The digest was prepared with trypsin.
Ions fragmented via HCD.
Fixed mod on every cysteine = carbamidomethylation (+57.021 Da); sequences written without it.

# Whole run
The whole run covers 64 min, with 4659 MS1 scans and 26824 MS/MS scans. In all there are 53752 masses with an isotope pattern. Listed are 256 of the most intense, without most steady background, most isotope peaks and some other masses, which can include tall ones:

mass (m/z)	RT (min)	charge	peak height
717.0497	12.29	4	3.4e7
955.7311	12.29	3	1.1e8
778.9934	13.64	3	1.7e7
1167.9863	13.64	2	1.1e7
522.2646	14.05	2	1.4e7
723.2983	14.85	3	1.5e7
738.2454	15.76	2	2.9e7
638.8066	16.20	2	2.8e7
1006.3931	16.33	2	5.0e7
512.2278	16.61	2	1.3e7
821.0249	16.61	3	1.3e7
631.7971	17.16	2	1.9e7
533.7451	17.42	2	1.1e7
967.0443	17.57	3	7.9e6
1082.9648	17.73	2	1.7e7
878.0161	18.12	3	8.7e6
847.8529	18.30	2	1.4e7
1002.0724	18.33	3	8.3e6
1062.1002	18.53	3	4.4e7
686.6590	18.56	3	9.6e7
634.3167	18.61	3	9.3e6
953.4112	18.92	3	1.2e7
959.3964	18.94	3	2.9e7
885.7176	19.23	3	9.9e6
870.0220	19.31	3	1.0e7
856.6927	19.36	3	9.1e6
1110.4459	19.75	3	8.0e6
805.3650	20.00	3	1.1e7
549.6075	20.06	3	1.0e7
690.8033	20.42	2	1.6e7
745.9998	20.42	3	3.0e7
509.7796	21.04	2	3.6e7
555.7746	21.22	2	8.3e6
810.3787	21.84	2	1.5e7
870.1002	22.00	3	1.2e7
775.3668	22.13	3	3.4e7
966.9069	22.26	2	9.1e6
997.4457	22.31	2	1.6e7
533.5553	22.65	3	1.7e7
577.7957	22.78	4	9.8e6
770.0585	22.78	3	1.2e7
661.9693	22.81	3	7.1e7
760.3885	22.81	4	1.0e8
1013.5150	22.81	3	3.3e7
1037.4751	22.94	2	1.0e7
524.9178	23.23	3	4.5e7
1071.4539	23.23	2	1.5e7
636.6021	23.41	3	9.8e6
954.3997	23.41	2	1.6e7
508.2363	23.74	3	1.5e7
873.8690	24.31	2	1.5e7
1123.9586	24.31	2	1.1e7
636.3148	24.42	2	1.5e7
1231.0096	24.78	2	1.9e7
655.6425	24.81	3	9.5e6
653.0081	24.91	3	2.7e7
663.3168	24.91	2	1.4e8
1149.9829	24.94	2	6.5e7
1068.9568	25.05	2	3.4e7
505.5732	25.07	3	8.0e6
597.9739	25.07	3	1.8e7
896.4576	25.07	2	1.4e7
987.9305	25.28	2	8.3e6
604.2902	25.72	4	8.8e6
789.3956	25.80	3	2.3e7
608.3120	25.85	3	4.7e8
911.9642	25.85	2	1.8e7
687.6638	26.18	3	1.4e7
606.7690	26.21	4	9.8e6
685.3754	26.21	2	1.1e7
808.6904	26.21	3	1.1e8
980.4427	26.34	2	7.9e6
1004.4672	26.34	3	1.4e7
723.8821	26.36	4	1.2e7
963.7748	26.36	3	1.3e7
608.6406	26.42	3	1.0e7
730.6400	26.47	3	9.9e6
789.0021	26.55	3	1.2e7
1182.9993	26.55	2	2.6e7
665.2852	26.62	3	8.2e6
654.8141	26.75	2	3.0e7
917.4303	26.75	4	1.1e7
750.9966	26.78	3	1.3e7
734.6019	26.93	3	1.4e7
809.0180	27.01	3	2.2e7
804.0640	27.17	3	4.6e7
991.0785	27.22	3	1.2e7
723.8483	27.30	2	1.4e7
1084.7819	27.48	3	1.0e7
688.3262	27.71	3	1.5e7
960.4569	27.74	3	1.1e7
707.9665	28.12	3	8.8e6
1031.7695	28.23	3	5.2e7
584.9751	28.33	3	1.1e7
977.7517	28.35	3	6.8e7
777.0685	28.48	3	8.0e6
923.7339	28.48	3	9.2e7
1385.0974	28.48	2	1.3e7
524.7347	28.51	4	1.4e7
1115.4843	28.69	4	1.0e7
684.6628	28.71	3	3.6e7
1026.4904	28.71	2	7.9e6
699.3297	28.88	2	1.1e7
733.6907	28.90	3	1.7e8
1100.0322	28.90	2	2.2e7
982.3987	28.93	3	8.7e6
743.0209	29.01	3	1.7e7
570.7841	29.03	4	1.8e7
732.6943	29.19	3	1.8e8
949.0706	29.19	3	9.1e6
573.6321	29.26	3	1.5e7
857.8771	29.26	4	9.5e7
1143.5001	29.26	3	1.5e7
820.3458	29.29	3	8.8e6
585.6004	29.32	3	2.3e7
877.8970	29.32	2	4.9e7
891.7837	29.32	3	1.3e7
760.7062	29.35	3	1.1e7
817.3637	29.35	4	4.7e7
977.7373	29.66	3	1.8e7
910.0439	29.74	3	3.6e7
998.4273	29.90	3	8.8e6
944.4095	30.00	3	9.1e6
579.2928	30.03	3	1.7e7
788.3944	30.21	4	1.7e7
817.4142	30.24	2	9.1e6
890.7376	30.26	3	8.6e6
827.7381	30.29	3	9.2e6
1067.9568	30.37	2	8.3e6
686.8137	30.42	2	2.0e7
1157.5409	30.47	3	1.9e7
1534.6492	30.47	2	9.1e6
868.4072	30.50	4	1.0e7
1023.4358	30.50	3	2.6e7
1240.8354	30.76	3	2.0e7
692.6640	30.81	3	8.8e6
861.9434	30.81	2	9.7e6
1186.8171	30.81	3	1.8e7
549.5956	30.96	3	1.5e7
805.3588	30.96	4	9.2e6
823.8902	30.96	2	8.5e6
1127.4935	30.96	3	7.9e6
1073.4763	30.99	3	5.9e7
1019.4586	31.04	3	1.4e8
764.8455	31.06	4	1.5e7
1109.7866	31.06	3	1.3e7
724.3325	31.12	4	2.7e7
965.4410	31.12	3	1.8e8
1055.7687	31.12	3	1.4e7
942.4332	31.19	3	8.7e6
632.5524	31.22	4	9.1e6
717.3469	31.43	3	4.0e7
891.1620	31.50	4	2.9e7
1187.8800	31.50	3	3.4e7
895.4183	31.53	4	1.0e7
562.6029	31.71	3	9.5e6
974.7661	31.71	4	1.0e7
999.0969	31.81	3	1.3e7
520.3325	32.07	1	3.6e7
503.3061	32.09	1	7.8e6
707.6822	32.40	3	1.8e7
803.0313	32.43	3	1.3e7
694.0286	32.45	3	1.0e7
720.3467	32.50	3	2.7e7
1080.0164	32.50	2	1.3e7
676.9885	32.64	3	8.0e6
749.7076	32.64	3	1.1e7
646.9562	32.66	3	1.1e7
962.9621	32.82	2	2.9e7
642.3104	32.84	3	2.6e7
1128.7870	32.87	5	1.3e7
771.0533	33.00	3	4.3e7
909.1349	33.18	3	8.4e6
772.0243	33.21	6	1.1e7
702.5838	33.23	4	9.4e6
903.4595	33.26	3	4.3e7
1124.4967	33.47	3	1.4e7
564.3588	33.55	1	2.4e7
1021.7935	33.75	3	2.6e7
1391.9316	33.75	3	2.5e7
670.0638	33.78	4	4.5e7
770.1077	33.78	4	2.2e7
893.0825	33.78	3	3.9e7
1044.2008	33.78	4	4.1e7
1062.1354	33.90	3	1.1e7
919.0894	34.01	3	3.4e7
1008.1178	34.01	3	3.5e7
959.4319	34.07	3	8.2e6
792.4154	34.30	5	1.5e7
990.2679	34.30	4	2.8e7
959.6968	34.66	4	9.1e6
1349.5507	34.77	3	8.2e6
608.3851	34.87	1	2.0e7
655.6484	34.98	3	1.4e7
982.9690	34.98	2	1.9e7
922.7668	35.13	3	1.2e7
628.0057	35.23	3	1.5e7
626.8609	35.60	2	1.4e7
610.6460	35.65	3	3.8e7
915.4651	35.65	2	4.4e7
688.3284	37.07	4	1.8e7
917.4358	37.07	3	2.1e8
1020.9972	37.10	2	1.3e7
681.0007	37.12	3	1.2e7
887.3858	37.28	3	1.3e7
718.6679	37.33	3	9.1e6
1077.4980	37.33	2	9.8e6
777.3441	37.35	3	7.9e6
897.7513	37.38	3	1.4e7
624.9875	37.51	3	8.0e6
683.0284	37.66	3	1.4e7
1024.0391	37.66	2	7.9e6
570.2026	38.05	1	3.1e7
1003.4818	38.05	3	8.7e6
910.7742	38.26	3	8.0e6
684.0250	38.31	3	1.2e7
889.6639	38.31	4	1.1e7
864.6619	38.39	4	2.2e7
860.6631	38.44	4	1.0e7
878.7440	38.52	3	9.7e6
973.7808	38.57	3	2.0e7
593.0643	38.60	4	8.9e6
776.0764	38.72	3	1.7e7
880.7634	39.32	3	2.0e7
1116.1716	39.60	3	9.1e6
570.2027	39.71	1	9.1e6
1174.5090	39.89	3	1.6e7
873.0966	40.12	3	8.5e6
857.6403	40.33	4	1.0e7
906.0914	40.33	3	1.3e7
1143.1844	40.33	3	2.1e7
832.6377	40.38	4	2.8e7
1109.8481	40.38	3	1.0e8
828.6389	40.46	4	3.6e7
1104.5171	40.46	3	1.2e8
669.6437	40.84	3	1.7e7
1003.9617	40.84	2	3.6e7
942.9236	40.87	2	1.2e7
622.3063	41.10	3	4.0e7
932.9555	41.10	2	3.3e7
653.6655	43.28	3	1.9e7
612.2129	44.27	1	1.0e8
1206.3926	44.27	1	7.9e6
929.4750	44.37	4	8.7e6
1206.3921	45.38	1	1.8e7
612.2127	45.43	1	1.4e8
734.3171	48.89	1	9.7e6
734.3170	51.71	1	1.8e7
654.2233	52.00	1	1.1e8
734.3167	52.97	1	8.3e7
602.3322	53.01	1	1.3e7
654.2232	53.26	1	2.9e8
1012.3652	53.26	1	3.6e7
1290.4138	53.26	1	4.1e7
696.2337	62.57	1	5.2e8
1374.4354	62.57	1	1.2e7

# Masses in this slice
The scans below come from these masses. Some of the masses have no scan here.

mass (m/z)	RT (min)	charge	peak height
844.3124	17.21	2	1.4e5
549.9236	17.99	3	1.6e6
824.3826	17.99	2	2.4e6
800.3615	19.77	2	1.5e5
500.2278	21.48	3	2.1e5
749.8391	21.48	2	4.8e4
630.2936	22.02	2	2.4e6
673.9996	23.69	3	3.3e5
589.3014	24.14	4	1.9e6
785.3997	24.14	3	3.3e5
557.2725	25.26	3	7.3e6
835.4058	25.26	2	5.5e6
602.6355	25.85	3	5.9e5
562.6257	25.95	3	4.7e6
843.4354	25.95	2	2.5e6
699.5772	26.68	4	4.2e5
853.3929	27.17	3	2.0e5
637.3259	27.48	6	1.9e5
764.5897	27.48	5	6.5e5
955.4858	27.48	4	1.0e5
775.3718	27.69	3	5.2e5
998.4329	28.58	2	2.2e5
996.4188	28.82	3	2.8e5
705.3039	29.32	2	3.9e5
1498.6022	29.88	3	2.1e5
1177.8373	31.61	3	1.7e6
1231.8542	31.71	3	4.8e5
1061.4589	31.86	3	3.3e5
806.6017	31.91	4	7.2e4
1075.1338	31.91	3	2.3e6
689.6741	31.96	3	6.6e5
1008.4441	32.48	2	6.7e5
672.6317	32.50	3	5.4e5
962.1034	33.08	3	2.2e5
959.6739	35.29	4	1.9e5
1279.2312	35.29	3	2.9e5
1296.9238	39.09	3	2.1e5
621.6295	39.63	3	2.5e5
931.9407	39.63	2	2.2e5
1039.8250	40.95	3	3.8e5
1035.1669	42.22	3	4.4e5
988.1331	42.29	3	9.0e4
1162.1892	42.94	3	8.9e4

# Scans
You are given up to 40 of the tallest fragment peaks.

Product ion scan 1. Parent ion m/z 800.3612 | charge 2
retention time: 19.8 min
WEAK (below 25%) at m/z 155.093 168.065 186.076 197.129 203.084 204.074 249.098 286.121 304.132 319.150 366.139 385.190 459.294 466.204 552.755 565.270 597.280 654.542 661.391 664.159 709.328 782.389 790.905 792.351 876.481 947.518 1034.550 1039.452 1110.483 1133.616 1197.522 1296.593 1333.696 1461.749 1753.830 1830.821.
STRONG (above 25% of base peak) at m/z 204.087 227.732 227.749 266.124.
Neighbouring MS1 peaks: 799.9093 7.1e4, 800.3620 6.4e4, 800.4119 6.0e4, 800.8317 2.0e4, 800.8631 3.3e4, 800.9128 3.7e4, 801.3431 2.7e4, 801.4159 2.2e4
Call: MATVSASNETESSSAK (good)
Labelled peaks: 709.328 = y7; 1039.452 = y10 +SNE; 1110.483 = y11 +A; 1197.522 = y12 +S; 1296.593 = y13 +V; 203.084 = b2 +MA; 304.132 = b3 +T; 286.121 = b3-H2O; 385.190 = b4-H2O
Probably mixed in: HQAEVSGTQTTAQLK, 2+, precursor 799.91. Ions: 266.124 = b2; 459.294 = y4; 466.204 = b4; 565.270 = b5; 661.391 = y6; 947.518 = y9; 1034.550 = y10; 1133.616 = y11; 1333.696 = y13; 1461.749 = y14

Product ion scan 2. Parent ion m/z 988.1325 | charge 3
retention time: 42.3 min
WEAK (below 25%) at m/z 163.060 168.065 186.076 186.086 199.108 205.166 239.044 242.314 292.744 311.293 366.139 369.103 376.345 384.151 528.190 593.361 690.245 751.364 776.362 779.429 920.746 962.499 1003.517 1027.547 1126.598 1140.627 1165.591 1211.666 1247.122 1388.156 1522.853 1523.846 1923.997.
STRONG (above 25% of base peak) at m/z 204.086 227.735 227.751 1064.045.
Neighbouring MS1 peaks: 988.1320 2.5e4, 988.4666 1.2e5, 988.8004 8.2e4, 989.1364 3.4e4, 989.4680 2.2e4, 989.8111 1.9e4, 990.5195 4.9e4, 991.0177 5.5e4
Call: NASEPTLAITFGEGYLLK plus an N-glycan near 1038 Da; its composition is open (good)
Labelled peaks: 593.361 = y5; 779.429 = y7 +GE; 1027.547 = y9 +TF; 1140.627 = y10 +I; 1211.666 = y11 +A; 1522.853 = y14 +PTL; 186.086 = b2 +NA; 384.151 = b4-H2O; 168.065 = oxonium HexNAc-2H2O; 186.076 = oxonium HexNAc-H2O; 204.086 = oxonium HexNAc; 366.139 = oxonium HexHexNAc; 528.190 = oxonium Hex2HexNAc; 962.499 = Y0 2+; 1064.045 = Y1 2+; 1165.591 = Y2 2+; 1923.997 = Y0; 199.108 = PT internal; 1523.846 = y14 M+1

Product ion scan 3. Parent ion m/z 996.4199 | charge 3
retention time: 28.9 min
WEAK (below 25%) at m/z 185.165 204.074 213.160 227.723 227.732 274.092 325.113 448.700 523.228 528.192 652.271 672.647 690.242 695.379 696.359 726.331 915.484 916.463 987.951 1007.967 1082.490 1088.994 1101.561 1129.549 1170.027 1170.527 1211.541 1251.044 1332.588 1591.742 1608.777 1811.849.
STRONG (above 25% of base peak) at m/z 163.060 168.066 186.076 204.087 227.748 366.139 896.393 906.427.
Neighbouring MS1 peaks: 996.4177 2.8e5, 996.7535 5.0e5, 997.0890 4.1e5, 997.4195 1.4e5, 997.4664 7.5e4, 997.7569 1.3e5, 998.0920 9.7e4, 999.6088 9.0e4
Call: LVAN(HexNAc2Hex6)ESVPFETSCR (good)
Labelled peaks: 523.228 = y4; 652.271 = y5 +E; 896.393 = y7 +PF; 448.700 = y7 2+; 1082.490 = y9 +SV; 1211.541 = y10 +E; 213.160 = b2 +LV; 696.359 = b7-NH3; 185.165 = a2; 168.066 = oxonium HexNAc-2H2O; 186.076 = oxonium HexNAc-H2O; 204.087 = oxonium HexNAc; 366.139 = oxonium HexHexNAc; 528.192 = oxonium Hex2HexNAc; 726.331 = Y3 3+; 906.427 = Y1 2+; 1007.967 = Y2 2+; 1088.994 = Y3 2+; 1170.027 = Y4 2+; 1251.044 = Y5 2+; 1608.777 = Y0; 1811.849 = Y1

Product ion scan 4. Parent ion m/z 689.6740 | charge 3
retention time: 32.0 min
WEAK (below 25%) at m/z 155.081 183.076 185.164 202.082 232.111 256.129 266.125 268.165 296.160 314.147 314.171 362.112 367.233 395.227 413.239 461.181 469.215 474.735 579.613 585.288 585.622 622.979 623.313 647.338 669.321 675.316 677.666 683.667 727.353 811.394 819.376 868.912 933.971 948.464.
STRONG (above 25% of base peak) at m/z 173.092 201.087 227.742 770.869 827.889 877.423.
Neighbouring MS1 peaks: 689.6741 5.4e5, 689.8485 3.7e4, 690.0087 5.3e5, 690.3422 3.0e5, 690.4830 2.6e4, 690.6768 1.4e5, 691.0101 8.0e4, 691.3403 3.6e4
Call: EAIVNSCVFVHQTLHQAN (firm)
Labelled peaks: 469.215 = y4; 948.464 = y8; 474.735 = y8 2+; 647.338 = y11 2+ +VFV; 727.353 = y12 2+ +C; 770.869 = y13 2+ +S; 827.889 = y14 2+ +N; 877.423 = y15 2+ +V; 585.288 = y15 3+; 933.971 = y16 2+ +I; 622.979 = y16 3+; 201.087 = b2 +EA; 314.171 = b3 +I; 413.239 = b4 +V; 314.147 = y3-H2O; 819.376 = y14-NH3 2+; 868.912 = y15-NH3 2+; 183.076 = b2-H2O; 296.160 = b3-H2O; 395.227 = b4-H2O; 173.092 = a2; 683.667 = precursor-H2O 3+; 202.082 = NS internal; 266.125 = HQ internal; 362.112 = NSC internal; 461.181 = VNSC internal; 585.622 = y15 3+ M+1; 623.313 = y16 3+ M+1

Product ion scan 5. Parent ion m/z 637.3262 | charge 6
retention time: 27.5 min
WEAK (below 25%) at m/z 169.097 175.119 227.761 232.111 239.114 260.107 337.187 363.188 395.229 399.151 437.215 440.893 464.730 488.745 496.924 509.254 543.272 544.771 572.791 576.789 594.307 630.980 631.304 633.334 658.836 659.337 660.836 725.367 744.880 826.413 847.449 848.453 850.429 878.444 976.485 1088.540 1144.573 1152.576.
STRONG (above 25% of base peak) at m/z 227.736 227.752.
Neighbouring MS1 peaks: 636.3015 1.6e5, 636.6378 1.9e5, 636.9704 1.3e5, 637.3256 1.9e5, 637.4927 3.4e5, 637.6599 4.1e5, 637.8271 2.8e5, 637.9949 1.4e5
Call: THPTPVPSEAAVPQRPVPEGDPAPAPAPASATPATSGHR (good)
Labelled peaks: 175.119 = y1 +R; 725.367 = y7; 363.188 = y7 2+; 826.413 = y8 +T; 1152.576 = y12; 576.789 = y12 2+; 660.836 = y14 2+ +PA; 440.893 = y14 3+; 744.880 = y16 2+ +PA; 496.924 = y16 3+; 239.114 = b2 +TH; 437.215 = b4 +PT; 633.334 = b6 +PV; 509.254 = b10 2+; 1088.540 = b11 +A; 544.771 = b11 2+; 594.307 = b12 2+ +V; 464.730 = b9-H2O 2+; 169.097 = PA internal; 337.187 = PAPA internal; 395.229 = PTPV internal; 399.151 = PEGD internal

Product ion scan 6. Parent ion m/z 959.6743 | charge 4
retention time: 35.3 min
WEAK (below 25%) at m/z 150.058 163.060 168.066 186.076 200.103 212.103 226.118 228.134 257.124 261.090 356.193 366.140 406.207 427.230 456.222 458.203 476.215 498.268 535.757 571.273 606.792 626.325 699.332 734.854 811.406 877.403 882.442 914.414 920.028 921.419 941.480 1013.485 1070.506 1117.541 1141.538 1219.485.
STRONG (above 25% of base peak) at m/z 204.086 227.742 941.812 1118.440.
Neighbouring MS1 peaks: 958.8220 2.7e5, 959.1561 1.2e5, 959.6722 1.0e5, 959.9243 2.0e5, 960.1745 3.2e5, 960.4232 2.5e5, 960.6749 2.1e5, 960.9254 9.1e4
Call: VQQAAQNAAMGAAQGAMNQPQTQYSATPNYTYSNEM (good)
Labelled peaks: 150.058 = y1 +M; 1118.440 = y9; 1219.485 = y10 +T; 228.134 = b2 +VQ; 356.193 = b3 +Q; 427.230 = b4 +A; 498.268 = b5 +A; 626.325 = b6 +Q; 811.406 = b8 +NA; 882.442 = b9 +A; 1013.485 = b10 +M; 1070.506 = b11 +G; 1141.538 = b12 +A; 261.090 = y2-H2O; 200.103 = GAA internal; 257.124 = NAA internal; 476.215 = TPNY internal

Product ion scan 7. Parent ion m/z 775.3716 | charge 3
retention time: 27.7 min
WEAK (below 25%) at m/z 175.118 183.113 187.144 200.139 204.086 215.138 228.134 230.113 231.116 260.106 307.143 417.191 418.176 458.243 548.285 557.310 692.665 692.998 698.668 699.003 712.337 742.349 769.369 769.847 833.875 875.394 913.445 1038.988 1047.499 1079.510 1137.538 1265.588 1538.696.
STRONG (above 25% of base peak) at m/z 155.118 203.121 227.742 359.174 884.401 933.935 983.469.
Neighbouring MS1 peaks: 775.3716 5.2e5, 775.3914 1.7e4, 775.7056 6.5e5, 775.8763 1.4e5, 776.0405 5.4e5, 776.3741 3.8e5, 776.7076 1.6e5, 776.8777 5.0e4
Call: VMQVVTQDGTGASHTTYLQCK (firm)
Labelled peaks: 307.143 = y2 +CK; 548.285 = y4 +LQ; 913.445 = y7 +TTY; 1137.538 = y9 +SH; 1265.588 = y11 +GA; 712.337 = y13 2+ +GT; 1538.696 = y14 +D; 769.847 = y14 2+; 833.875 = y15 2+ +Q; 884.401 = y16 2+ +T; 933.935 = y17 2+ +V; 983.469 = y18 2+ +V; 1047.499 = y19 2+ +Q; 698.668 = y19 3+; 742.349 = y20 3+ +M; 231.116 = b2 +VM; 359.174 = b3 +Q; 458.243 = b4 +V; 557.310 = b5 +V; 417.191 = y3-H2O; 418.176 = y3-NH3; 875.394 = y16-H2O 2+; 1038.988 = y19-NH3 2+; 203.121 = a2; 769.369 = precursor-H2O 3+; 200.139 = QV-CO internal; 228.134 = QV internal; 230.113 = TQ internal; 260.106 = MQ internal; 699.003 = y19 3+ M+1

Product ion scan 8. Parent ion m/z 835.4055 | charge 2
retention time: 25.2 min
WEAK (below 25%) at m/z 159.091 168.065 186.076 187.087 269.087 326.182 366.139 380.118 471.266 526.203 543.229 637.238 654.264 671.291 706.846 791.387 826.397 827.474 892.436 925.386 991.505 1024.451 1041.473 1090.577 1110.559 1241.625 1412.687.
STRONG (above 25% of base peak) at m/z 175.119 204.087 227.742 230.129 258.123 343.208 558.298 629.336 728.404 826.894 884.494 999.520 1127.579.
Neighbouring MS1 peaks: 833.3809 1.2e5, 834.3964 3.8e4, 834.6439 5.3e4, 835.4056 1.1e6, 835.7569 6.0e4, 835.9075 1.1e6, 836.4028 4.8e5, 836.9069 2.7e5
Call: AWGNNQDGVVASQPAR (firm)
Labelled peaks: 175.119 = y1 +R; 343.208 = y3 +PA; 471.266 = y4 +Q; 558.298 = y5 +S; 629.336 = y6 +A; 728.404 = y7 +V; 827.474 = y8 +V; 884.494 = y9 +G; 999.520 = y10 +D; 1127.579 = y11 +Q; 1241.625 = y12 +N; 1412.687 = y14 +GN; 706.846 = y14 2+; 258.123 = b2 +AW; 543.229 = b5 +GNN; 671.291 = b6 +Q; 1041.473 = b10; 326.182 = y3-NH3; 1110.559 = y11-NH3; 526.203 = b5-NH3; 654.264 = b6-NH3; 925.386 = b9-NH3; 1024.451 = b10-NH3; 230.129 = a2; 826.397 = precursor-H2O 2+; 826.894 = precursor-NH3 2+; 159.091 = Imm-W

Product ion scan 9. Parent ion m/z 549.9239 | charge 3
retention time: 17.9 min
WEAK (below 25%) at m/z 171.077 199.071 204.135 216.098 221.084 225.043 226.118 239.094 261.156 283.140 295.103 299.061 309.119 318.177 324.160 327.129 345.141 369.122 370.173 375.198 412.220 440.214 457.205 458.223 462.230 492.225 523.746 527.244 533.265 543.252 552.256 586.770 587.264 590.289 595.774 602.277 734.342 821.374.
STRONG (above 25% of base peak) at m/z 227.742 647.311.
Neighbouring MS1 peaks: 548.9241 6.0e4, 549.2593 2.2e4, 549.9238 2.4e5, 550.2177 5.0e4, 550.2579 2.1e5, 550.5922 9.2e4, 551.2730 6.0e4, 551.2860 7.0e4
Call: ESQLSGPQSSGGASGGGGK (firm)
Labelled peaks: 204.135 = y2 +GK; 261.156 = y3 +G; 318.177 = y4 +G; 375.198 = y5 +G; 462.230 = y6 +S; 533.265 = y7 +A; 590.289 = y8 +G; 647.311 = y9 +G; 324.160 = y9 2+; 734.342 = y10 +S; 821.374 = y11 +S; 523.746 = y13 2+ +PQ; 552.256 = y14 2+ +G; 595.774 = y15 2+ +S; 345.141 = b3 +ESQ; 458.223 = b4 +L; 602.277 = b6 +SG; 543.252 = y14-H2O 2+; 586.770 = y15-H2O 2+; 587.264 = y15-NH3 2+; 199.071 = b2-H2O; 327.129 = b3-H2O; 440.214 = b4-H2O; 527.244 = b5-H2O; 216.098 = SQ internal; 226.118 = PQ internal; 283.140 = GPQ internal; 370.173 = SGPQ internal; 457.205 = PQSSG internal

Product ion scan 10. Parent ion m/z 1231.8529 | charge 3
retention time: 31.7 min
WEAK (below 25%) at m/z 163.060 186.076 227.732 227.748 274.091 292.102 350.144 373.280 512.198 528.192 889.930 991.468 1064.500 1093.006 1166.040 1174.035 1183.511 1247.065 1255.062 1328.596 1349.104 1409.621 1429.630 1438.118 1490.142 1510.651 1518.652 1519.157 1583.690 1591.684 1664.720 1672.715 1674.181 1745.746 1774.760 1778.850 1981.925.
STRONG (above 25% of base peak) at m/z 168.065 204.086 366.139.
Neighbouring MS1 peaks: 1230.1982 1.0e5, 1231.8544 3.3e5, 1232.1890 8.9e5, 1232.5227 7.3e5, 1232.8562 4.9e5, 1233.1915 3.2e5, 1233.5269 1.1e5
Call: no peptide assigned

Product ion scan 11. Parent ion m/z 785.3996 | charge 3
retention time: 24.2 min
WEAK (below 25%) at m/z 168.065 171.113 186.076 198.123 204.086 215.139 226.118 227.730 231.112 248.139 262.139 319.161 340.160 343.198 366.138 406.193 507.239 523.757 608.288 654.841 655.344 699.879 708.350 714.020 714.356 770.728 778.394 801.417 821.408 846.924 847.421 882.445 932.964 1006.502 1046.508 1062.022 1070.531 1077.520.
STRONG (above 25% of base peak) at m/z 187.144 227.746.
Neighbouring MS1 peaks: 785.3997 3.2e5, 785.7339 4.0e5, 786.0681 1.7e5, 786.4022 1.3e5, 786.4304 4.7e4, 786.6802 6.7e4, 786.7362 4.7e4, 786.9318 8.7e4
Call: TLQFTAHRPAGQPQNVTTSGDK (firm)
Labelled peaks: 262.139 = y2 +DK; 319.161 = y3 +G; 406.193 = y4 +S; 507.239 = y5 +T; 608.288 = y6 +T; 821.408 = y8 +NV; 1046.508 = y10 +PQ; 523.757 = y10 2+; 778.394 = y15 2+; 846.924 = y16 2+ +H; 882.445 = y17 2+ +A; 932.964 = y18 2+ +T; 1006.502 = y19 2+ +F; 1070.531 = y20 2+ +Q; 714.020 = y20 3+; 215.139 = b2 +TL; 343.198 = b3 +Q; 654.841 = b12 2+; 1062.022 = y20-NH3 2+; 187.144 = a2; 226.118 = PAG internal; 340.160 = PQN internal; 655.344 = b12 2+ M+1; 714.356 = y20 3+ M+1; 847.421 = y16 2+ M+1

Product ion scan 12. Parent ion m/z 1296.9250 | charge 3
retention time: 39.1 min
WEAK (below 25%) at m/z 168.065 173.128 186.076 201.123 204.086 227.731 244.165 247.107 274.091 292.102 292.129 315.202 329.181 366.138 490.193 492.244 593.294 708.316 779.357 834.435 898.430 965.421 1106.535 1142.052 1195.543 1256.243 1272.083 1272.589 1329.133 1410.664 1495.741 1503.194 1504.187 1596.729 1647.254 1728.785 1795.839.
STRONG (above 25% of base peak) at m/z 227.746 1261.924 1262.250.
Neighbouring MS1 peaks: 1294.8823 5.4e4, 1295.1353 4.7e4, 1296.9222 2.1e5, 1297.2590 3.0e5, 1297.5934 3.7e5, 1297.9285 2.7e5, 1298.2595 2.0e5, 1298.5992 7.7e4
Call: no peptide assigned

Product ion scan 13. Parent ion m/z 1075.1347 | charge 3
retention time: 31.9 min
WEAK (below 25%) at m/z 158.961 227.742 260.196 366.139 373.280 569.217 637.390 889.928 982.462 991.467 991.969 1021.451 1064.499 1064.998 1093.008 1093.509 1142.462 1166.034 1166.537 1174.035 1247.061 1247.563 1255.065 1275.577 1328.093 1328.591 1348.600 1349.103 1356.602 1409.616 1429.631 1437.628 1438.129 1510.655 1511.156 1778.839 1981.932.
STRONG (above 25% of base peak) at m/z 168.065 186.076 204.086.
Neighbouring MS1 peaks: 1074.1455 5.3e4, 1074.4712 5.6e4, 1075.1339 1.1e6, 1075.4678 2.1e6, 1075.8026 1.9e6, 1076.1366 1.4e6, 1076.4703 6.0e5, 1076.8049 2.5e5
Call: WSCDHTQN(HexNAc4Hex3Fuc1)ITYLLK (good)
Labelled peaks: 260.196 = y2 +LK; 373.280 = y3 +L; 637.390 = y5 +TY; 1142.462 = b9; 168.065 = oxonium HexNAc-2H2O; 186.076 = oxonium HexNAc-H2O; 204.086 = oxonium HexNAc; 366.139 = oxonium HexHexNAc; 889.928 = Y0 2+; 991.467 = Y1 2+; 1064.499 = Y1+Fuc 2+; 1093.008 = Y2 2+; 1166.034 = Y2+Fuc 2+; 1174.035 = Y3 2+; 1255.065 = Y4 2+; 1778.839 = Y0; 1981.932 = Y1; 991.969 = Y1 2+ M+1; 1064.998 = Y1+Fuc 2+ M+1; 1093.509 = Y2 2+ M+1; 1166.537 = Y2+Fuc 2+ M+1

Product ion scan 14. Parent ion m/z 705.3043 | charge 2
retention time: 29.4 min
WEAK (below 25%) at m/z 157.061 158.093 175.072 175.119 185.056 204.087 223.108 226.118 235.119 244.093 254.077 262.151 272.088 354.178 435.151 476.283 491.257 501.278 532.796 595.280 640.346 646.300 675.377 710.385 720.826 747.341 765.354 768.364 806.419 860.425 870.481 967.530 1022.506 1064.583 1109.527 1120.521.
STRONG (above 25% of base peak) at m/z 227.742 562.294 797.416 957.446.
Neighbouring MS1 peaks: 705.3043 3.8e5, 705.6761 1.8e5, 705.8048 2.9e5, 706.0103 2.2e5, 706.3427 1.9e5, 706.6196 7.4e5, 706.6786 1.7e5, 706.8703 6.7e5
Call: DSSYCSSFTISR (firm)
Labelled peaks: 175.119 = y1 +R; 262.151 = y2 +S; 476.283 = y4 +TI; 710.385 = y6 +SF; 797.416 = y7 +S; 957.446 = y8 +C; 158.093 = y1-NH3; 185.056 = b2-H2O; 272.088 = b3-H2O; 435.151 = b4-H2O; 175.072 = a2

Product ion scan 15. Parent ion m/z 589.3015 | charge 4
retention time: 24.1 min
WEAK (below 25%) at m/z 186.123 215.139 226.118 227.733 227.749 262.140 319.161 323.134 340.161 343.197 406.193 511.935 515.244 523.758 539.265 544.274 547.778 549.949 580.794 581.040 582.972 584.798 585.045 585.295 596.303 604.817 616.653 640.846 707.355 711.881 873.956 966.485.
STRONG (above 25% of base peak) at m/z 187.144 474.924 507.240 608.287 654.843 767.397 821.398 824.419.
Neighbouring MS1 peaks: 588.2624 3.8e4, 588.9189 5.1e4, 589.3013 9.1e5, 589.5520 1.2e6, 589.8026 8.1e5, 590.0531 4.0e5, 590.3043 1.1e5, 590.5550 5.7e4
The same neutral mass as scan 11, in a different charge state and at about the same time. Recurring here: scan 11's b12 2+, y2, y3, y4, y5, y6, y8 and y10 2+.
Call: TLQFTAHRPAGQPQNVTTSGDK (good)
Labelled peaks: 262.140 = y2 +DK; 319.161 = y3 +G; 406.193 = y4 +S; 507.240 = y5 +T; 608.287 = y6 +T; 707.355 = y7 +V; 821.398 = y8 +N; 523.758 = y10 2+ +PQ; 215.139 = b2 +TL; 343.197 = b3 +Q; 654.843 = b12 2+; 767.397 = b14 2+ +PQ; 511.935 = b14 3+; 824.419 = b15 2+ +N; 549.949 = b15 3+; 873.956 = b16 2+ +V; 582.972 = b16 3+; 616.653 = b17 3+ +T; 515.244 = y10-NH3 2+; 966.485 = b18-NH3 2+; 187.144 = a2; 584.798 = precursor-H2O 4+; 585.045 = precursor-NH3 4+; 226.118 = QP internal; 340.161 = PQN internal; 585.295 = precursor-NH3 4+ M+1

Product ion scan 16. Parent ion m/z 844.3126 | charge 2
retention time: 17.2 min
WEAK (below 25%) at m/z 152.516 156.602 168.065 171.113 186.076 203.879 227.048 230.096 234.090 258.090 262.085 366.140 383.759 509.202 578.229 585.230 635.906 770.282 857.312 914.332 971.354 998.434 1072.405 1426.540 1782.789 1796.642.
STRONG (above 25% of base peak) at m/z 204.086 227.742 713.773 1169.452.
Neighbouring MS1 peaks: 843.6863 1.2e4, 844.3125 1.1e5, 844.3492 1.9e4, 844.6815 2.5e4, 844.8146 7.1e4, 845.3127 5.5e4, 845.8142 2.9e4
Call: TCPCPTGGSCTCSDK (firm)
Labelled peaks: 509.202 = y4; 770.282 = y6 +CT; 857.312 = y7 +S; 914.332 = y8 +G; 971.354 = y9 +G; 1072.405 = y10 +T; 1169.452 = y11 +P; 585.230 = y11 2+; 1426.540 = y13 +PC; 713.773 = y13 2+; 262.085 = b2 +TC; 234.090 = a2

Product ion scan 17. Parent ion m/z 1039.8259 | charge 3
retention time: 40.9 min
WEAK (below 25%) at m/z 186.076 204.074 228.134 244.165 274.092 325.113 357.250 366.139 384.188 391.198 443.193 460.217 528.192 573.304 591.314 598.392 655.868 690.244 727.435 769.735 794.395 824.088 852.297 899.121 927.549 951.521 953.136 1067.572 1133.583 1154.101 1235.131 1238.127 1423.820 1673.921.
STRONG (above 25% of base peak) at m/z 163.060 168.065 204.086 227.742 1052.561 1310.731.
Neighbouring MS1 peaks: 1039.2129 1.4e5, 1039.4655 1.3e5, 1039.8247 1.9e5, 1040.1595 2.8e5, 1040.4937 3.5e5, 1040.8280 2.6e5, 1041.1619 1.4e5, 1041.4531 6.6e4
Call: LN(HexNAc2Hex5)YSLPTGQSIEIQLPK (good)
Labelled peaks: 244.165 = y2 +PK; 357.250 = y3 +L; 598.392 = y5 +IQ; 727.435 = y6 +E; 927.549 = y8 +SI; 1310.731 = y12; 655.868 = y12 2+; 1423.820 = y13 +L; 1673.921 = y15 +YS; 228.134 = b2 +LN; 391.198 = b3 +Y; 591.314 = b5 +SL; 460.217 = b4-H2O; 573.304 = b5-H2O; 168.065 = oxonium HexNAc-2H2O; 186.076 = oxonium HexNAc-H2O; 204.086 = oxonium HexNAc; 366.139 = oxonium HexHexNAc; 528.192 = oxonium Hex2HexNAc; 769.735 = Y2 3+; 1052.561 = Y1 2+; 1154.101 = Y2 2+; 1235.131 = Y3 2+; 384.188 = PTGQ internal

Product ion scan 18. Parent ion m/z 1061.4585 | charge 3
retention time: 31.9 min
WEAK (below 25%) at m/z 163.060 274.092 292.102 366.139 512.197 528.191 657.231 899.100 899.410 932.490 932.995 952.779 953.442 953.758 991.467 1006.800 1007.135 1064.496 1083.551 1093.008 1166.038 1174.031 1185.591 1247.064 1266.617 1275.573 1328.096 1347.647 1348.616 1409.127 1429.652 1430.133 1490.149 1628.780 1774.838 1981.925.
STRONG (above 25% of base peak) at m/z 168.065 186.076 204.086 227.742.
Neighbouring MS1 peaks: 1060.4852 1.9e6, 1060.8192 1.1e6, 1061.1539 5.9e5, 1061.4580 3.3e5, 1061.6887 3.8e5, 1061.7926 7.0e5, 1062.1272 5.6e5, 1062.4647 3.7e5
Call: no confident match

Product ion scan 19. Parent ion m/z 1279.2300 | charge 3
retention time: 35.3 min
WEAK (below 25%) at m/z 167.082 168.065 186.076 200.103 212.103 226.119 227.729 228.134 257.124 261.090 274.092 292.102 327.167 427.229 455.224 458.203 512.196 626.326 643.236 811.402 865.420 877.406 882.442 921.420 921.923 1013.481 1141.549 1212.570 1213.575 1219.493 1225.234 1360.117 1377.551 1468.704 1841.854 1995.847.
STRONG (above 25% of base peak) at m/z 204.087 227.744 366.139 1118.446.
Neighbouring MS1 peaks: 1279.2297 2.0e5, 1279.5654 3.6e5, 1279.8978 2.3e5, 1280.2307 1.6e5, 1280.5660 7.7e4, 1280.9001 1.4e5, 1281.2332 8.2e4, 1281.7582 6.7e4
The same neutral mass as scan 6, in a different charge state and at about the same time. Shared peaks include that scan's b4, b6, b8, b9, b10, b12, y9 and y10.
Call: VQQAAQNAAMGAAQGAMNQPQTQYSATPNYTYSNEM (good)
Labelled peaks: 643.236 = y5; 1118.446 = y9; 1219.493 = y10 +T; 1377.551 = y12 +SA; 228.134 = b2 +VQ; 427.229 = b4 +QA; 626.326 = b6 +AQ; 811.402 = b8 +NA; 882.442 = b9 +A; 1013.481 = b10 +M; 1141.549 = b12 +GA; 1212.570 = b13 +A; 1468.704 = b16 +QGA; 1841.854 = b19 +MNQ; 261.090 = y2-H2O; 865.420 = b9-NH3; 200.103 = GAA internal; 257.124 = NAA internal; 327.167 = PQT internal; 455.224 = QPQT internal; 1213.575 = b13 M+1

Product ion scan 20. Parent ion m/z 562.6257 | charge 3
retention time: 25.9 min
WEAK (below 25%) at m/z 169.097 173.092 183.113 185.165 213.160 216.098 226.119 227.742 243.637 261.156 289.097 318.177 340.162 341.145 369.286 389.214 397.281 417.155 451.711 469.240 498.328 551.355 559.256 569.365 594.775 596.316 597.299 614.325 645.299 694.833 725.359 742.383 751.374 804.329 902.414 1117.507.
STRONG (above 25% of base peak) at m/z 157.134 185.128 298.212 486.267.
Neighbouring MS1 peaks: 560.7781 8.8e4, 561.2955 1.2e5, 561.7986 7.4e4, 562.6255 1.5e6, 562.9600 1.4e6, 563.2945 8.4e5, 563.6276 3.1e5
Call: ALLVTASQCQQPAGNK (firm)
Labelled peaks: 261.156 = y2 +NK; 318.177 = y3 +G; 389.214 = y4 +A; 486.267 = y5 +P; 243.637 = y5 2+; 614.325 = y6 +Q; 742.383 = y7 +Q; 902.414 = y8 +C; 451.711 = y8 2+; 1117.507 = y10 +SQ; 559.256 = y10 2+; 594.775 = y11 2+ +A; 645.299 = y12 2+ +T; 694.833 = y13 2+ +V; 751.374 = y14 2+ +L; 185.128 = b2 +AL; 298.212 = b3 +L; 397.281 = b4 +V; 498.328 = b5 +T; 569.365 = b6 +A; 469.240 = y5-NH3; 597.299 = y6-NH3; 725.359 = y7-NH3; 551.355 = b6-H2O; 157.134 = a2; 369.286 = a4; 169.097 = PA internal; 173.092 = TA internal; 185.165 = LV-CO internal; 213.160 = LV internal; 216.098 = SQ internal; 226.119 = QP internal; 289.097 = QC internal; 340.162 = PAGN internal; 417.155 = QCQ internal

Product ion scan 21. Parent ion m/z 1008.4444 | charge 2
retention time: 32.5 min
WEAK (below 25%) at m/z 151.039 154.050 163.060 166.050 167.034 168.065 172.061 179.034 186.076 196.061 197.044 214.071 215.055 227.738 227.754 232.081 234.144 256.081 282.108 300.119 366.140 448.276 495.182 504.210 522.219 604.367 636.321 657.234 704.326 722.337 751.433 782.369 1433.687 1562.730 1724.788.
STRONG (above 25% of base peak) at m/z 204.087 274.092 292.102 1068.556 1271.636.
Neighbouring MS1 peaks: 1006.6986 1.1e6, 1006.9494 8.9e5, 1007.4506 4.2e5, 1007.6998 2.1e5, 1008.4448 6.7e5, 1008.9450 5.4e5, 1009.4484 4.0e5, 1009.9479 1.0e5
Call: DTTFGVTLSK and O-linked sugar of composition HexNAc1Hex1NeuAc2 (+947.323 Da), position not fixed by the fragments (good)
Labelled peaks: 234.144 = y2 +SK; 448.276 = y4 +TL; 604.367 = y6 +GV; 751.433 = y7 +F; 522.219 = b5; 722.337 = b7 +VT; 300.119 = b3-H2O; 504.210 = b5-H2O; 704.326 = b7-H2O; 168.065 = oxonium HexNAc-2H2O; 186.076 = oxonium HexNAc-H2O; 204.087 = oxonium HexNAc; 274.092 = oxonium NeuAc-H2O; 292.102 = oxonium NeuAc; 366.140 = oxonium HexHexNAc; 636.321 = Y1 2+; 657.234 = oxonium HexHexNAcNeuAc; 1068.556 = Y0; 1271.636 = Y1

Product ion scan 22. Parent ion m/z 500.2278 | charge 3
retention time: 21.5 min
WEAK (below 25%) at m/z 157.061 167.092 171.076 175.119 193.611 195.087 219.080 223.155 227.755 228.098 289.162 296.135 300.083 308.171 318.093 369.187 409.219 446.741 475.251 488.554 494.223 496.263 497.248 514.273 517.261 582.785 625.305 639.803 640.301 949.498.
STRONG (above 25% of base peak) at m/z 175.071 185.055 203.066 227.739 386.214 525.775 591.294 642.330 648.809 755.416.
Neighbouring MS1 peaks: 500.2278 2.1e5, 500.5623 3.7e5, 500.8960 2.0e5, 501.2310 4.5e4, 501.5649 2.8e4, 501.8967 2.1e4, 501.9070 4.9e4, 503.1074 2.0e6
Call: DSDMTGHIQQPGGR (firm)
Labelled peaks: 175.119 = y1 +R; 289.162 = y3 +GG; 386.214 = y4 +P; 193.611 = y4 2+; 514.273 = y5 +Q; 642.330 = y6 +Q; 755.416 = y7 +I; 446.741 = y8 2+ +H; 949.498 = y9 +G; 475.251 = y9 2+; 525.775 = y10 2+ +T; 591.294 = y11 2+ +M; 648.809 = y12 2+ +D; 203.066 = b2 +DS; 318.093 = b3 +D; 369.187 = y4-NH3; 497.248 = y5-NH3; 625.305 = y6-NH3; 517.261 = y10-NH3 2+; 582.785 = y11-NH3 2+; 639.803 = y12-H2O 2+; 640.301 = y12-NH3 2+; 185.055 = b2-H2O; 300.083 = b3-H2O; 175.071 = a2; 494.223 = precursor-H2O 3+; 167.092 = GH-CO internal; 195.087 = GH internal; 296.135 = TGH internal; 308.171 = GHI internal; 409.219 = TGHI internal

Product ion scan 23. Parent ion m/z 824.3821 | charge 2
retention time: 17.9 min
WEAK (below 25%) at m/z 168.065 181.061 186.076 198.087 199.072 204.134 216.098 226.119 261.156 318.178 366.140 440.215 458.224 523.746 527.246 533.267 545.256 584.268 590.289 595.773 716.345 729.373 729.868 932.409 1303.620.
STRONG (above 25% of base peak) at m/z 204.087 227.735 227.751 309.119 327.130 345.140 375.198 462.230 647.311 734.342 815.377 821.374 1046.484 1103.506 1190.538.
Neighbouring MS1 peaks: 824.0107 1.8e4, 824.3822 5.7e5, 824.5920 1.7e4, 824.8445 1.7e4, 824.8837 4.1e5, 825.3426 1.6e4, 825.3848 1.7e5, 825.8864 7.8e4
Same neutral mass as scan 9, at another charge and at about the same time. Recurring here: that scan's y6, y7, y8, y9, y10, y11, y13 2+ and y15 2+.
Call: ESQLSGPQSSGGASGGGGK (firm)
Labelled peaks: 204.134 = y2 +GK; 261.156 = y3 +G; 318.178 = y4 +G; 375.198 = y5 +G; 462.230 = y6 +S; 533.267 = y7 +A; 590.289 = y8 +G; 647.311 = y9 +G; 734.342 = y10 +S; 821.374 = y11 +S; 1046.484 = y13 +PQ; 523.746 = y13 2+; 1103.506 = y14 +G; 1190.538 = y15 +S; 595.773 = y15 2+; 1303.620 = y16 +L; 716.345 = y17 2+ +Q; 345.140 = b3 +ESQ; 458.224 = b4 +L; 545.256 = b5 +S; 932.409 = y12-NH3; 199.072 = b2-H2O; 327.130 = b3-H2O; 440.215 = b4-H2O; 527.246 = b5-H2O; 584.268 = b6-H2O; 815.377 = precursor-H2O 2+; 198.087 = SQ-H2O internal; 216.098 = SQ internal; 226.119 = PQ internal

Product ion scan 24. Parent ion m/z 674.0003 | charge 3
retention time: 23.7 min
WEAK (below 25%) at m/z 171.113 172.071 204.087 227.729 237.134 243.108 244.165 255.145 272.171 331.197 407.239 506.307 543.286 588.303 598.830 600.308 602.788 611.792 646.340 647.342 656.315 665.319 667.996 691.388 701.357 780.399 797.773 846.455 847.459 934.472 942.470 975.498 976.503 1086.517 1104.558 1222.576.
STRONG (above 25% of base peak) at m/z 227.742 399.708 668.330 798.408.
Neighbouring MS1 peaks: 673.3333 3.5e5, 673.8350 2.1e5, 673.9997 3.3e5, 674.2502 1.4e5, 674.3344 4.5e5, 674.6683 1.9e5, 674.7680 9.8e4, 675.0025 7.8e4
Call: GLVHVGQDQGSGSPTGPSSPR (firm)
Labelled peaks: 272.171 = y2 +PR; 543.286 = y5 +PSS; 600.308 = y6 +G; 701.357 = y7 +T; 798.408 = y8 +P; 399.708 = y8 2+; 942.470 = y10 +GS; 1086.517 = y12 +GS; 171.113 = b2 +GL; 407.239 = b4 +VH; 506.307 = b5 +V; 691.388 = b7 +GQ; 934.472 = b9 +DQ; 1222.576 = b13; 611.792 = b13 2+; 255.145 = y2-NH3; 780.399 = y8-H2O; 602.788 = b13-H2O 2+; 667.996 = precursor-H2O 3+; 668.330 = precursor-NH3 3+; 237.134 = VH internal

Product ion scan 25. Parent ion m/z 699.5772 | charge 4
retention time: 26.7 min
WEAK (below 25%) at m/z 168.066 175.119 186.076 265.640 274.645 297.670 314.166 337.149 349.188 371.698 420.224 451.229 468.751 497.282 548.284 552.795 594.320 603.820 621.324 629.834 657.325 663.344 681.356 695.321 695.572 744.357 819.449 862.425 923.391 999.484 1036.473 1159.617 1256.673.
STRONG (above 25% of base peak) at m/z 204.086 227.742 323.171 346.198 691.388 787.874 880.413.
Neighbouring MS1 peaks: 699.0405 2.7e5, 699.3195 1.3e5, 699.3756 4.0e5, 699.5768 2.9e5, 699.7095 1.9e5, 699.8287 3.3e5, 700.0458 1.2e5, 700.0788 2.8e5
Call: SSPHSTYYIGQSSSGGSIHSTLEQER (good)
Labelled peaks: 175.119 = y1 +R; 862.425 = y7; 999.484 = y8 +H; 657.325 = y12 2+; 744.357 = y14 2+ +SS; 787.874 = y15 2+ +S; 880.413 = y17 2+ +GQ; 923.391 = b8; 1036.473 = b9 +I; 695.321 = precursor-NH3 4+; 695.572 = precursor-NH3 4+ M+1
Probably mixed in: QPQPPPPPPPATAQPPPGAPR, 3+, precursor 699.04. Ions: 451.229 = b4; 497.282 = y5; 548.284 = b5; 691.388 = y7; 819.449 = y8; 1159.617 = y12; 1256.673 = y13

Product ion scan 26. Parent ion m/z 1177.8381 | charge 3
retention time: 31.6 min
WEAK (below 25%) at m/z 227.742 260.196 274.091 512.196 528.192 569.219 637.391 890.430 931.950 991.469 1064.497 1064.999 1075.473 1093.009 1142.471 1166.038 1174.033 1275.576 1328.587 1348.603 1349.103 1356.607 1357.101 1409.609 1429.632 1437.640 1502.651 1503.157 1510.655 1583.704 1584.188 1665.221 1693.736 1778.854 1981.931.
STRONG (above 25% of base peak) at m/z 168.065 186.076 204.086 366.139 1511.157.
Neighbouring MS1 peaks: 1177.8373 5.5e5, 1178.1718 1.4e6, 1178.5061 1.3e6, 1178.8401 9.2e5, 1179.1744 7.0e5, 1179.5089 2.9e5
Call: not identified

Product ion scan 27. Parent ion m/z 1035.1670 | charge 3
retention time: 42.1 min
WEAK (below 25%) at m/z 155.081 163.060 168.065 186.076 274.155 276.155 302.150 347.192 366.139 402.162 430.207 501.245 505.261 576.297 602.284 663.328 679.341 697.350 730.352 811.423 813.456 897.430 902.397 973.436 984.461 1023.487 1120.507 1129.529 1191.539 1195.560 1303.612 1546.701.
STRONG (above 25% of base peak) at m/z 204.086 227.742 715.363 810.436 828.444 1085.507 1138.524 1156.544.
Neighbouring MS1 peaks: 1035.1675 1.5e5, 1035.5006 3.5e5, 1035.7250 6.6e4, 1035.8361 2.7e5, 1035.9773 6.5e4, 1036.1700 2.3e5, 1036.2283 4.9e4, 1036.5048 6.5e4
Call: LGGSAESLIPGFQATQGDAFATSSFSAGTAEK (good)
Labelled peaks: 276.155 = y2 +EK; 347.192 = y3 +A; 505.261 = y5 +GT; 576.297 = y6 +A; 663.328 = y7 +S; 897.430 = y9 +SF; 984.461 = y10 +S; 1085.507 = y11 +T; 1156.544 = y12 +A; 1303.612 = y13 +F; 1546.701 = y16 +GDA; 1138.524 = y23 2+; 715.363 = b8; 828.444 = b9 +I; 1129.529 = y23-H2O 2+; 697.350 = b8-H2O; 810.436 = b9-H2O; 155.081 = PG internal; 302.150 = PGF internal; 402.162 = TQGD internal; 430.207 = PGFQ internal; 501.245 = PGFQA internal

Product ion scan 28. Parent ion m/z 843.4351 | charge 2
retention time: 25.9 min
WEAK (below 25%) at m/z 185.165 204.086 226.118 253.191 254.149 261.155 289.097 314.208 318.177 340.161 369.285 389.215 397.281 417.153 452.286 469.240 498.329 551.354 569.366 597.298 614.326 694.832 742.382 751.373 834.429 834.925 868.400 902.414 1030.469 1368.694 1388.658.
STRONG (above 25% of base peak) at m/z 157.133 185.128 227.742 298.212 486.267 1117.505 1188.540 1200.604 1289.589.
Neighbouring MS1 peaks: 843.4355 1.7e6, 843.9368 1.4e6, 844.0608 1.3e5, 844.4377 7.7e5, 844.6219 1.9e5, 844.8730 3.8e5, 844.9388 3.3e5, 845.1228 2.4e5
Same neutral mass as scan 20, at another charge and at about the same time. Recurring here: scan 20's y4, y5, y6, y7, y8, y10, y13 2+ and y14 2+.
Call: ALLVTASQCQQPAGNK (firm)
Labelled peaks: 261.155 = y2 +NK; 318.177 = y3 +G; 389.215 = y4 +A; 486.267 = y5 +P; 614.326 = y6 +Q; 742.382 = y7 +Q; 902.414 = y8 +C; 1030.469 = y9 +Q; 1117.505 = y10 +S; 1188.540 = y11 +A; 1289.589 = y12 +T; 1388.658 = y13 +V; 694.832 = y13 2+; 751.373 = y14 2+ +L; 185.128 = b2 +AL; 298.212 = b3 +L; 397.281 = b4 +V; 498.329 = b5 +T; 569.366 = b6 +A; 1200.604 = b11; 1368.694 = b13 +PA; 469.240 = y5-NH3; 597.298 = y6-NH3; 551.354 = b6-H2O; 157.133 = a2; 369.285 = a4; 834.429 = precursor-H2O 2+; 834.925 = precursor-NH3 2+; 226.118 = QP internal; 289.097 = QC internal; 314.208 = LVT internal; 340.161 = PAGN internal; 417.153 = QCQ internal

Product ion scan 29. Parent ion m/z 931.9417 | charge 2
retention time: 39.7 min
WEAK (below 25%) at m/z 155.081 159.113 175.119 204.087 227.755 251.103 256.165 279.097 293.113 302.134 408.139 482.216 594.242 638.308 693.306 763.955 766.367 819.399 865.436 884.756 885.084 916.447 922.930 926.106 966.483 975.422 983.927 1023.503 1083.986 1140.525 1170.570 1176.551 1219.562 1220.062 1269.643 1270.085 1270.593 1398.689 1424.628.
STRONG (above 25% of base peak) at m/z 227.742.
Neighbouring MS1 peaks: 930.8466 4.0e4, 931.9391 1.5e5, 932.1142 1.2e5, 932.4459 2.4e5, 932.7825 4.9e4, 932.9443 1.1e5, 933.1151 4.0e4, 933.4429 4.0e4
Call: SVDYEVFGTVQGVCFR (firm)
Labelled peaks: 175.119 = y1 +R; 482.216 = y3 +CF; 638.308 = y5 +GV; 766.367 = y6 +Q; 865.436 = y7 +V; 966.483 = y8 +T; 1023.503 = y9 +G; 1170.570 = y10 +F; 1269.643 = y11 +V; 1398.689 = y12 +E; 302.134 = b3 +SVD; 594.242 = b5 +YE; 693.306 = b6 +V; 159.113 = a2; 922.930 = precursor-H2O 2+; 408.139 = DYE internal

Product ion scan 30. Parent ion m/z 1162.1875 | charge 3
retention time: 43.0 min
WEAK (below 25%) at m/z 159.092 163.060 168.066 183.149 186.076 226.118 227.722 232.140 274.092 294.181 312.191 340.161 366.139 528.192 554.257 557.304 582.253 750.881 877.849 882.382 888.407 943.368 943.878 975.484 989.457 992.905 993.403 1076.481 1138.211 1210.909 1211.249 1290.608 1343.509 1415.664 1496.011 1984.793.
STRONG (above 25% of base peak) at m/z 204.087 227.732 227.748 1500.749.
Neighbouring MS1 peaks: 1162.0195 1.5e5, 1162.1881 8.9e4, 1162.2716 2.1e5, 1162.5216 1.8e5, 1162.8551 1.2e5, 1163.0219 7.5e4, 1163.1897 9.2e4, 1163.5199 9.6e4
Call: FCASGPYVGEDCPQWMVPITISTSEDPNQAK (good)
Labelled peaks: 557.304 = y5; 888.407 = y8 +SED; 989.457 = y9 +T; 1076.481 = y10 +S; 1290.608 = y12 +TI; 1500.749 = y14 +PI; 750.881 = y14 2+; 882.382 = b8; 1343.509 = b12; 1984.793 = b17; 294.181 = PIT-H2O internal; 312.191 = PIT internal; 340.161 = PNQ internal; 159.092 = Imm-W

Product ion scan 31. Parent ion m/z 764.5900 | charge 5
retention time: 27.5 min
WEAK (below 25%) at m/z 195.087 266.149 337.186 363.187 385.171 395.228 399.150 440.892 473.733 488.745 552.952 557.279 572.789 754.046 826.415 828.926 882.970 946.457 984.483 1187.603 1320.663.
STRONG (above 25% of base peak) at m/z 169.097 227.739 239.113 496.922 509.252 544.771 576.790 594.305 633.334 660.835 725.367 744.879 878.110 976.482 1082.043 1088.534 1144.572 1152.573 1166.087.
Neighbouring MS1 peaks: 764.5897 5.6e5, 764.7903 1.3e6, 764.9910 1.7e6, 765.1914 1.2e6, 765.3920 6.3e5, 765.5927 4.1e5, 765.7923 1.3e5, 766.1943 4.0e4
Same neutral mass as scan 5, in a different charge state and at about the same time. Recurring here: that scan's y7 2+, y8, y12, y12 2+, y14 2+, y14 3+, y16 2+ and y16 3+.
Call: THPTPVPSEAAVPQRPVPEGDPAPAPAPASATPATSGHR (good)
Labelled peaks: 557.279 = y5; 725.367 = y7 +PA; 363.187 = y7 2+; 826.415 = y8 +T; 984.483 = y10 +SA; 1152.573 = y12 +PA; 576.790 = y12 2+; 1320.663 = y14 +PA; 660.835 = y14 2+; 440.892 = y14 3+; 744.879 = y16 2+ +PA; 496.922 = y16 3+; 828.926 = y18 2+ +PA; 552.952 = y18 3+; 878.110 = y27 3+; 239.113 = b2 +TH; 633.334 = b6; 946.457 = b9 +PSE; 473.733 = b9 2+; 509.252 = b10 2+ +A; 1088.534 = b11 +A; 544.771 = b11 2+; 1187.603 = b12 +V; 594.305 = b12 2+; 882.970 = b17 2+; 1082.043 = b21 2+; 754.046 = b22 3+ +P; 1166.087 = b23 2+ +A; 169.097 = PA internal; 195.087 = GH internal; 266.149 = PAP internal; 337.186 = PAPA internal; 385.171 = PSEA internal; 395.228 = PTPV internal; 399.150 = PEGD internal

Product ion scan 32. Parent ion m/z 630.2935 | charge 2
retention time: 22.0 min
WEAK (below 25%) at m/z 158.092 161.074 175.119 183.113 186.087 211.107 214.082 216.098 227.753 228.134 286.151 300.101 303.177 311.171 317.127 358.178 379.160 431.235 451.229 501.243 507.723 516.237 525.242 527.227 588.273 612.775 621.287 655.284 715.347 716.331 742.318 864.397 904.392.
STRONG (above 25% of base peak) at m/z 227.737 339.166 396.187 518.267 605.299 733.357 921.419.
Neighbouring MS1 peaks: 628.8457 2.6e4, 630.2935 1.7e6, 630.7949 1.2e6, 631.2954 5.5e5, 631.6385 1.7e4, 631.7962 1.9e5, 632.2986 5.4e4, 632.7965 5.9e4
Call: (pyro)-QVQGMQSSQQR (firm)
Labelled peaks: 175.119 = y1 +R; 303.177 = y2 +Q; 431.235 = y3 +Q; 518.267 = y4 +S; 605.299 = y5 +S; 733.357 = y6 +Q; 864.397 = y7 +M; 921.419 = y8 +G; 525.242 = y9 2+ +Q; 211.107 = b2 +(pyro)-QV; 339.166 = b3 +Q; 396.187 = b4 +G; 527.227 = b5 +M; 655.284 = b6 +Q; 742.318 = b7 +S; 158.092 = y1-NH3; 286.151 = y2-NH3; 501.243 = y4-NH3; 588.273 = y5-NH3; 715.347 = y6-H2O; 716.331 = y6-NH3; 358.178 = y6-H2O 2+; 904.392 = y8-NH3; 516.237 = y9-H2O 2+; 379.160 = b4-NH3; 183.113 = a2; 311.171 = a3; 621.287 = precursor-H2O 2+; 186.087 = QG internal; 216.098 = QS internal; 228.134 = VQ internal; 317.127 = QGM internal

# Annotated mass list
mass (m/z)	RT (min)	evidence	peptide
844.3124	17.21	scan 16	TCPCPTGGSCTCSDK
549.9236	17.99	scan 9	ESQLSGPQSSGGASGGGGK
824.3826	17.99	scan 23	ESQLSGPQSSGGASGGGGK
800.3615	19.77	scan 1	MATVSASNETESSSAK
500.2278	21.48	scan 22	DSDMTGHIQQPGGR
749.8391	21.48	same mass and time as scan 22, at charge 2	DSDMTGHIQQPGGR
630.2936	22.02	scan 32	(pyro)-QVQGMQSSQQR
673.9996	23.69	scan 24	GLVHVGQDQGSGSPTGPSSPR
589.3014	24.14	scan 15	TLQFTAHRPAGQPQNVTTSGDK
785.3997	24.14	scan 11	TLQFTAHRPAGQPQNVTTSGDK
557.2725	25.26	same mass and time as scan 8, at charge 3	AWGNNQDGVVASQPAR
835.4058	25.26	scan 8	AWGNNQDGVVASQPAR
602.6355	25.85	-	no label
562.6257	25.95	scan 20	ALLVTASQCQQPAGNK
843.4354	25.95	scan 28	ALLVTASQCQQPAGNK
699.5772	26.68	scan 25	SSPHSTYYIGQSSSGGSIHSTLEQER
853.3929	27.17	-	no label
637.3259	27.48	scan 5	THPTPVPSEAAVPQRPVPEGDPAPAPAPASATPATSGHR
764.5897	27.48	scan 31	THPTPVPSEAAVPQRPVPEGDPAPAPAPASATPATSGHR
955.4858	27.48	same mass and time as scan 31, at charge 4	THPTPVPSEAAVPQRPVPEGDPAPAPAPASATPATSGHR
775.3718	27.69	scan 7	VMQVVTQDGTGASHTTYLQCK
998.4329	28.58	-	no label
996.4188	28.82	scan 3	LVAN(HexNAc2Hex6)ESVPFETSCR
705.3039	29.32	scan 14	DSSYCSSFTISR
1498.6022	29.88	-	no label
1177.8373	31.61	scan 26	no label
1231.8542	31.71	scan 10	no label
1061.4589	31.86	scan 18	no label
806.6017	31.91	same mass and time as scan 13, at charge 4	WSCDHTQN(HexNAc4Hex3Fuc1)ITYLLK
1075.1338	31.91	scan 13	WSCDHTQN(HexNAc4Hex3Fuc1)ITYLLK
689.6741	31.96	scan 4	EAIVNSCVFVHQTLHQAN
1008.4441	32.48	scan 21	DTTFGVTLSK plus O-linked sugar of composition HexNAc1Hex1NeuAc2 (+947.323 Da), site not determined
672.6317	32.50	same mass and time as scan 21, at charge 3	DTTFGVTLSK with O-linked sugar of composition HexNAc1Hex1NeuAc2 (+947.323 Da) (unlocalised)
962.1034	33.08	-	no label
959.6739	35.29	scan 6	VQQAAQNAAMGAAQGAMNQPQTQYSATPNYTYSNEM
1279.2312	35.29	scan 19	VQQAAQNAAMGAAQGAMNQPQTQYSATPNYTYSNEM
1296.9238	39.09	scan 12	no label
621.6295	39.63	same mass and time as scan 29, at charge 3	SVDYEVFGTVQGVCFR
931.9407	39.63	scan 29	SVDYEVFGTVQGVCFR
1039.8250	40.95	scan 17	LN(HexNAc2Hex5)YSLPTGQSIEIQLPK
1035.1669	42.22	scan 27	LGGSAESLIPGFQATQGDAFATSSFSAGTAEK
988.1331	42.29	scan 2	NASEPTLAITFGEGYLLK, glycosylated (about 1038 Da of glycan, composition uncertain)
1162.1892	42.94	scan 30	FCASGPYVGEDCPQWMVPITISTSEDPNQAK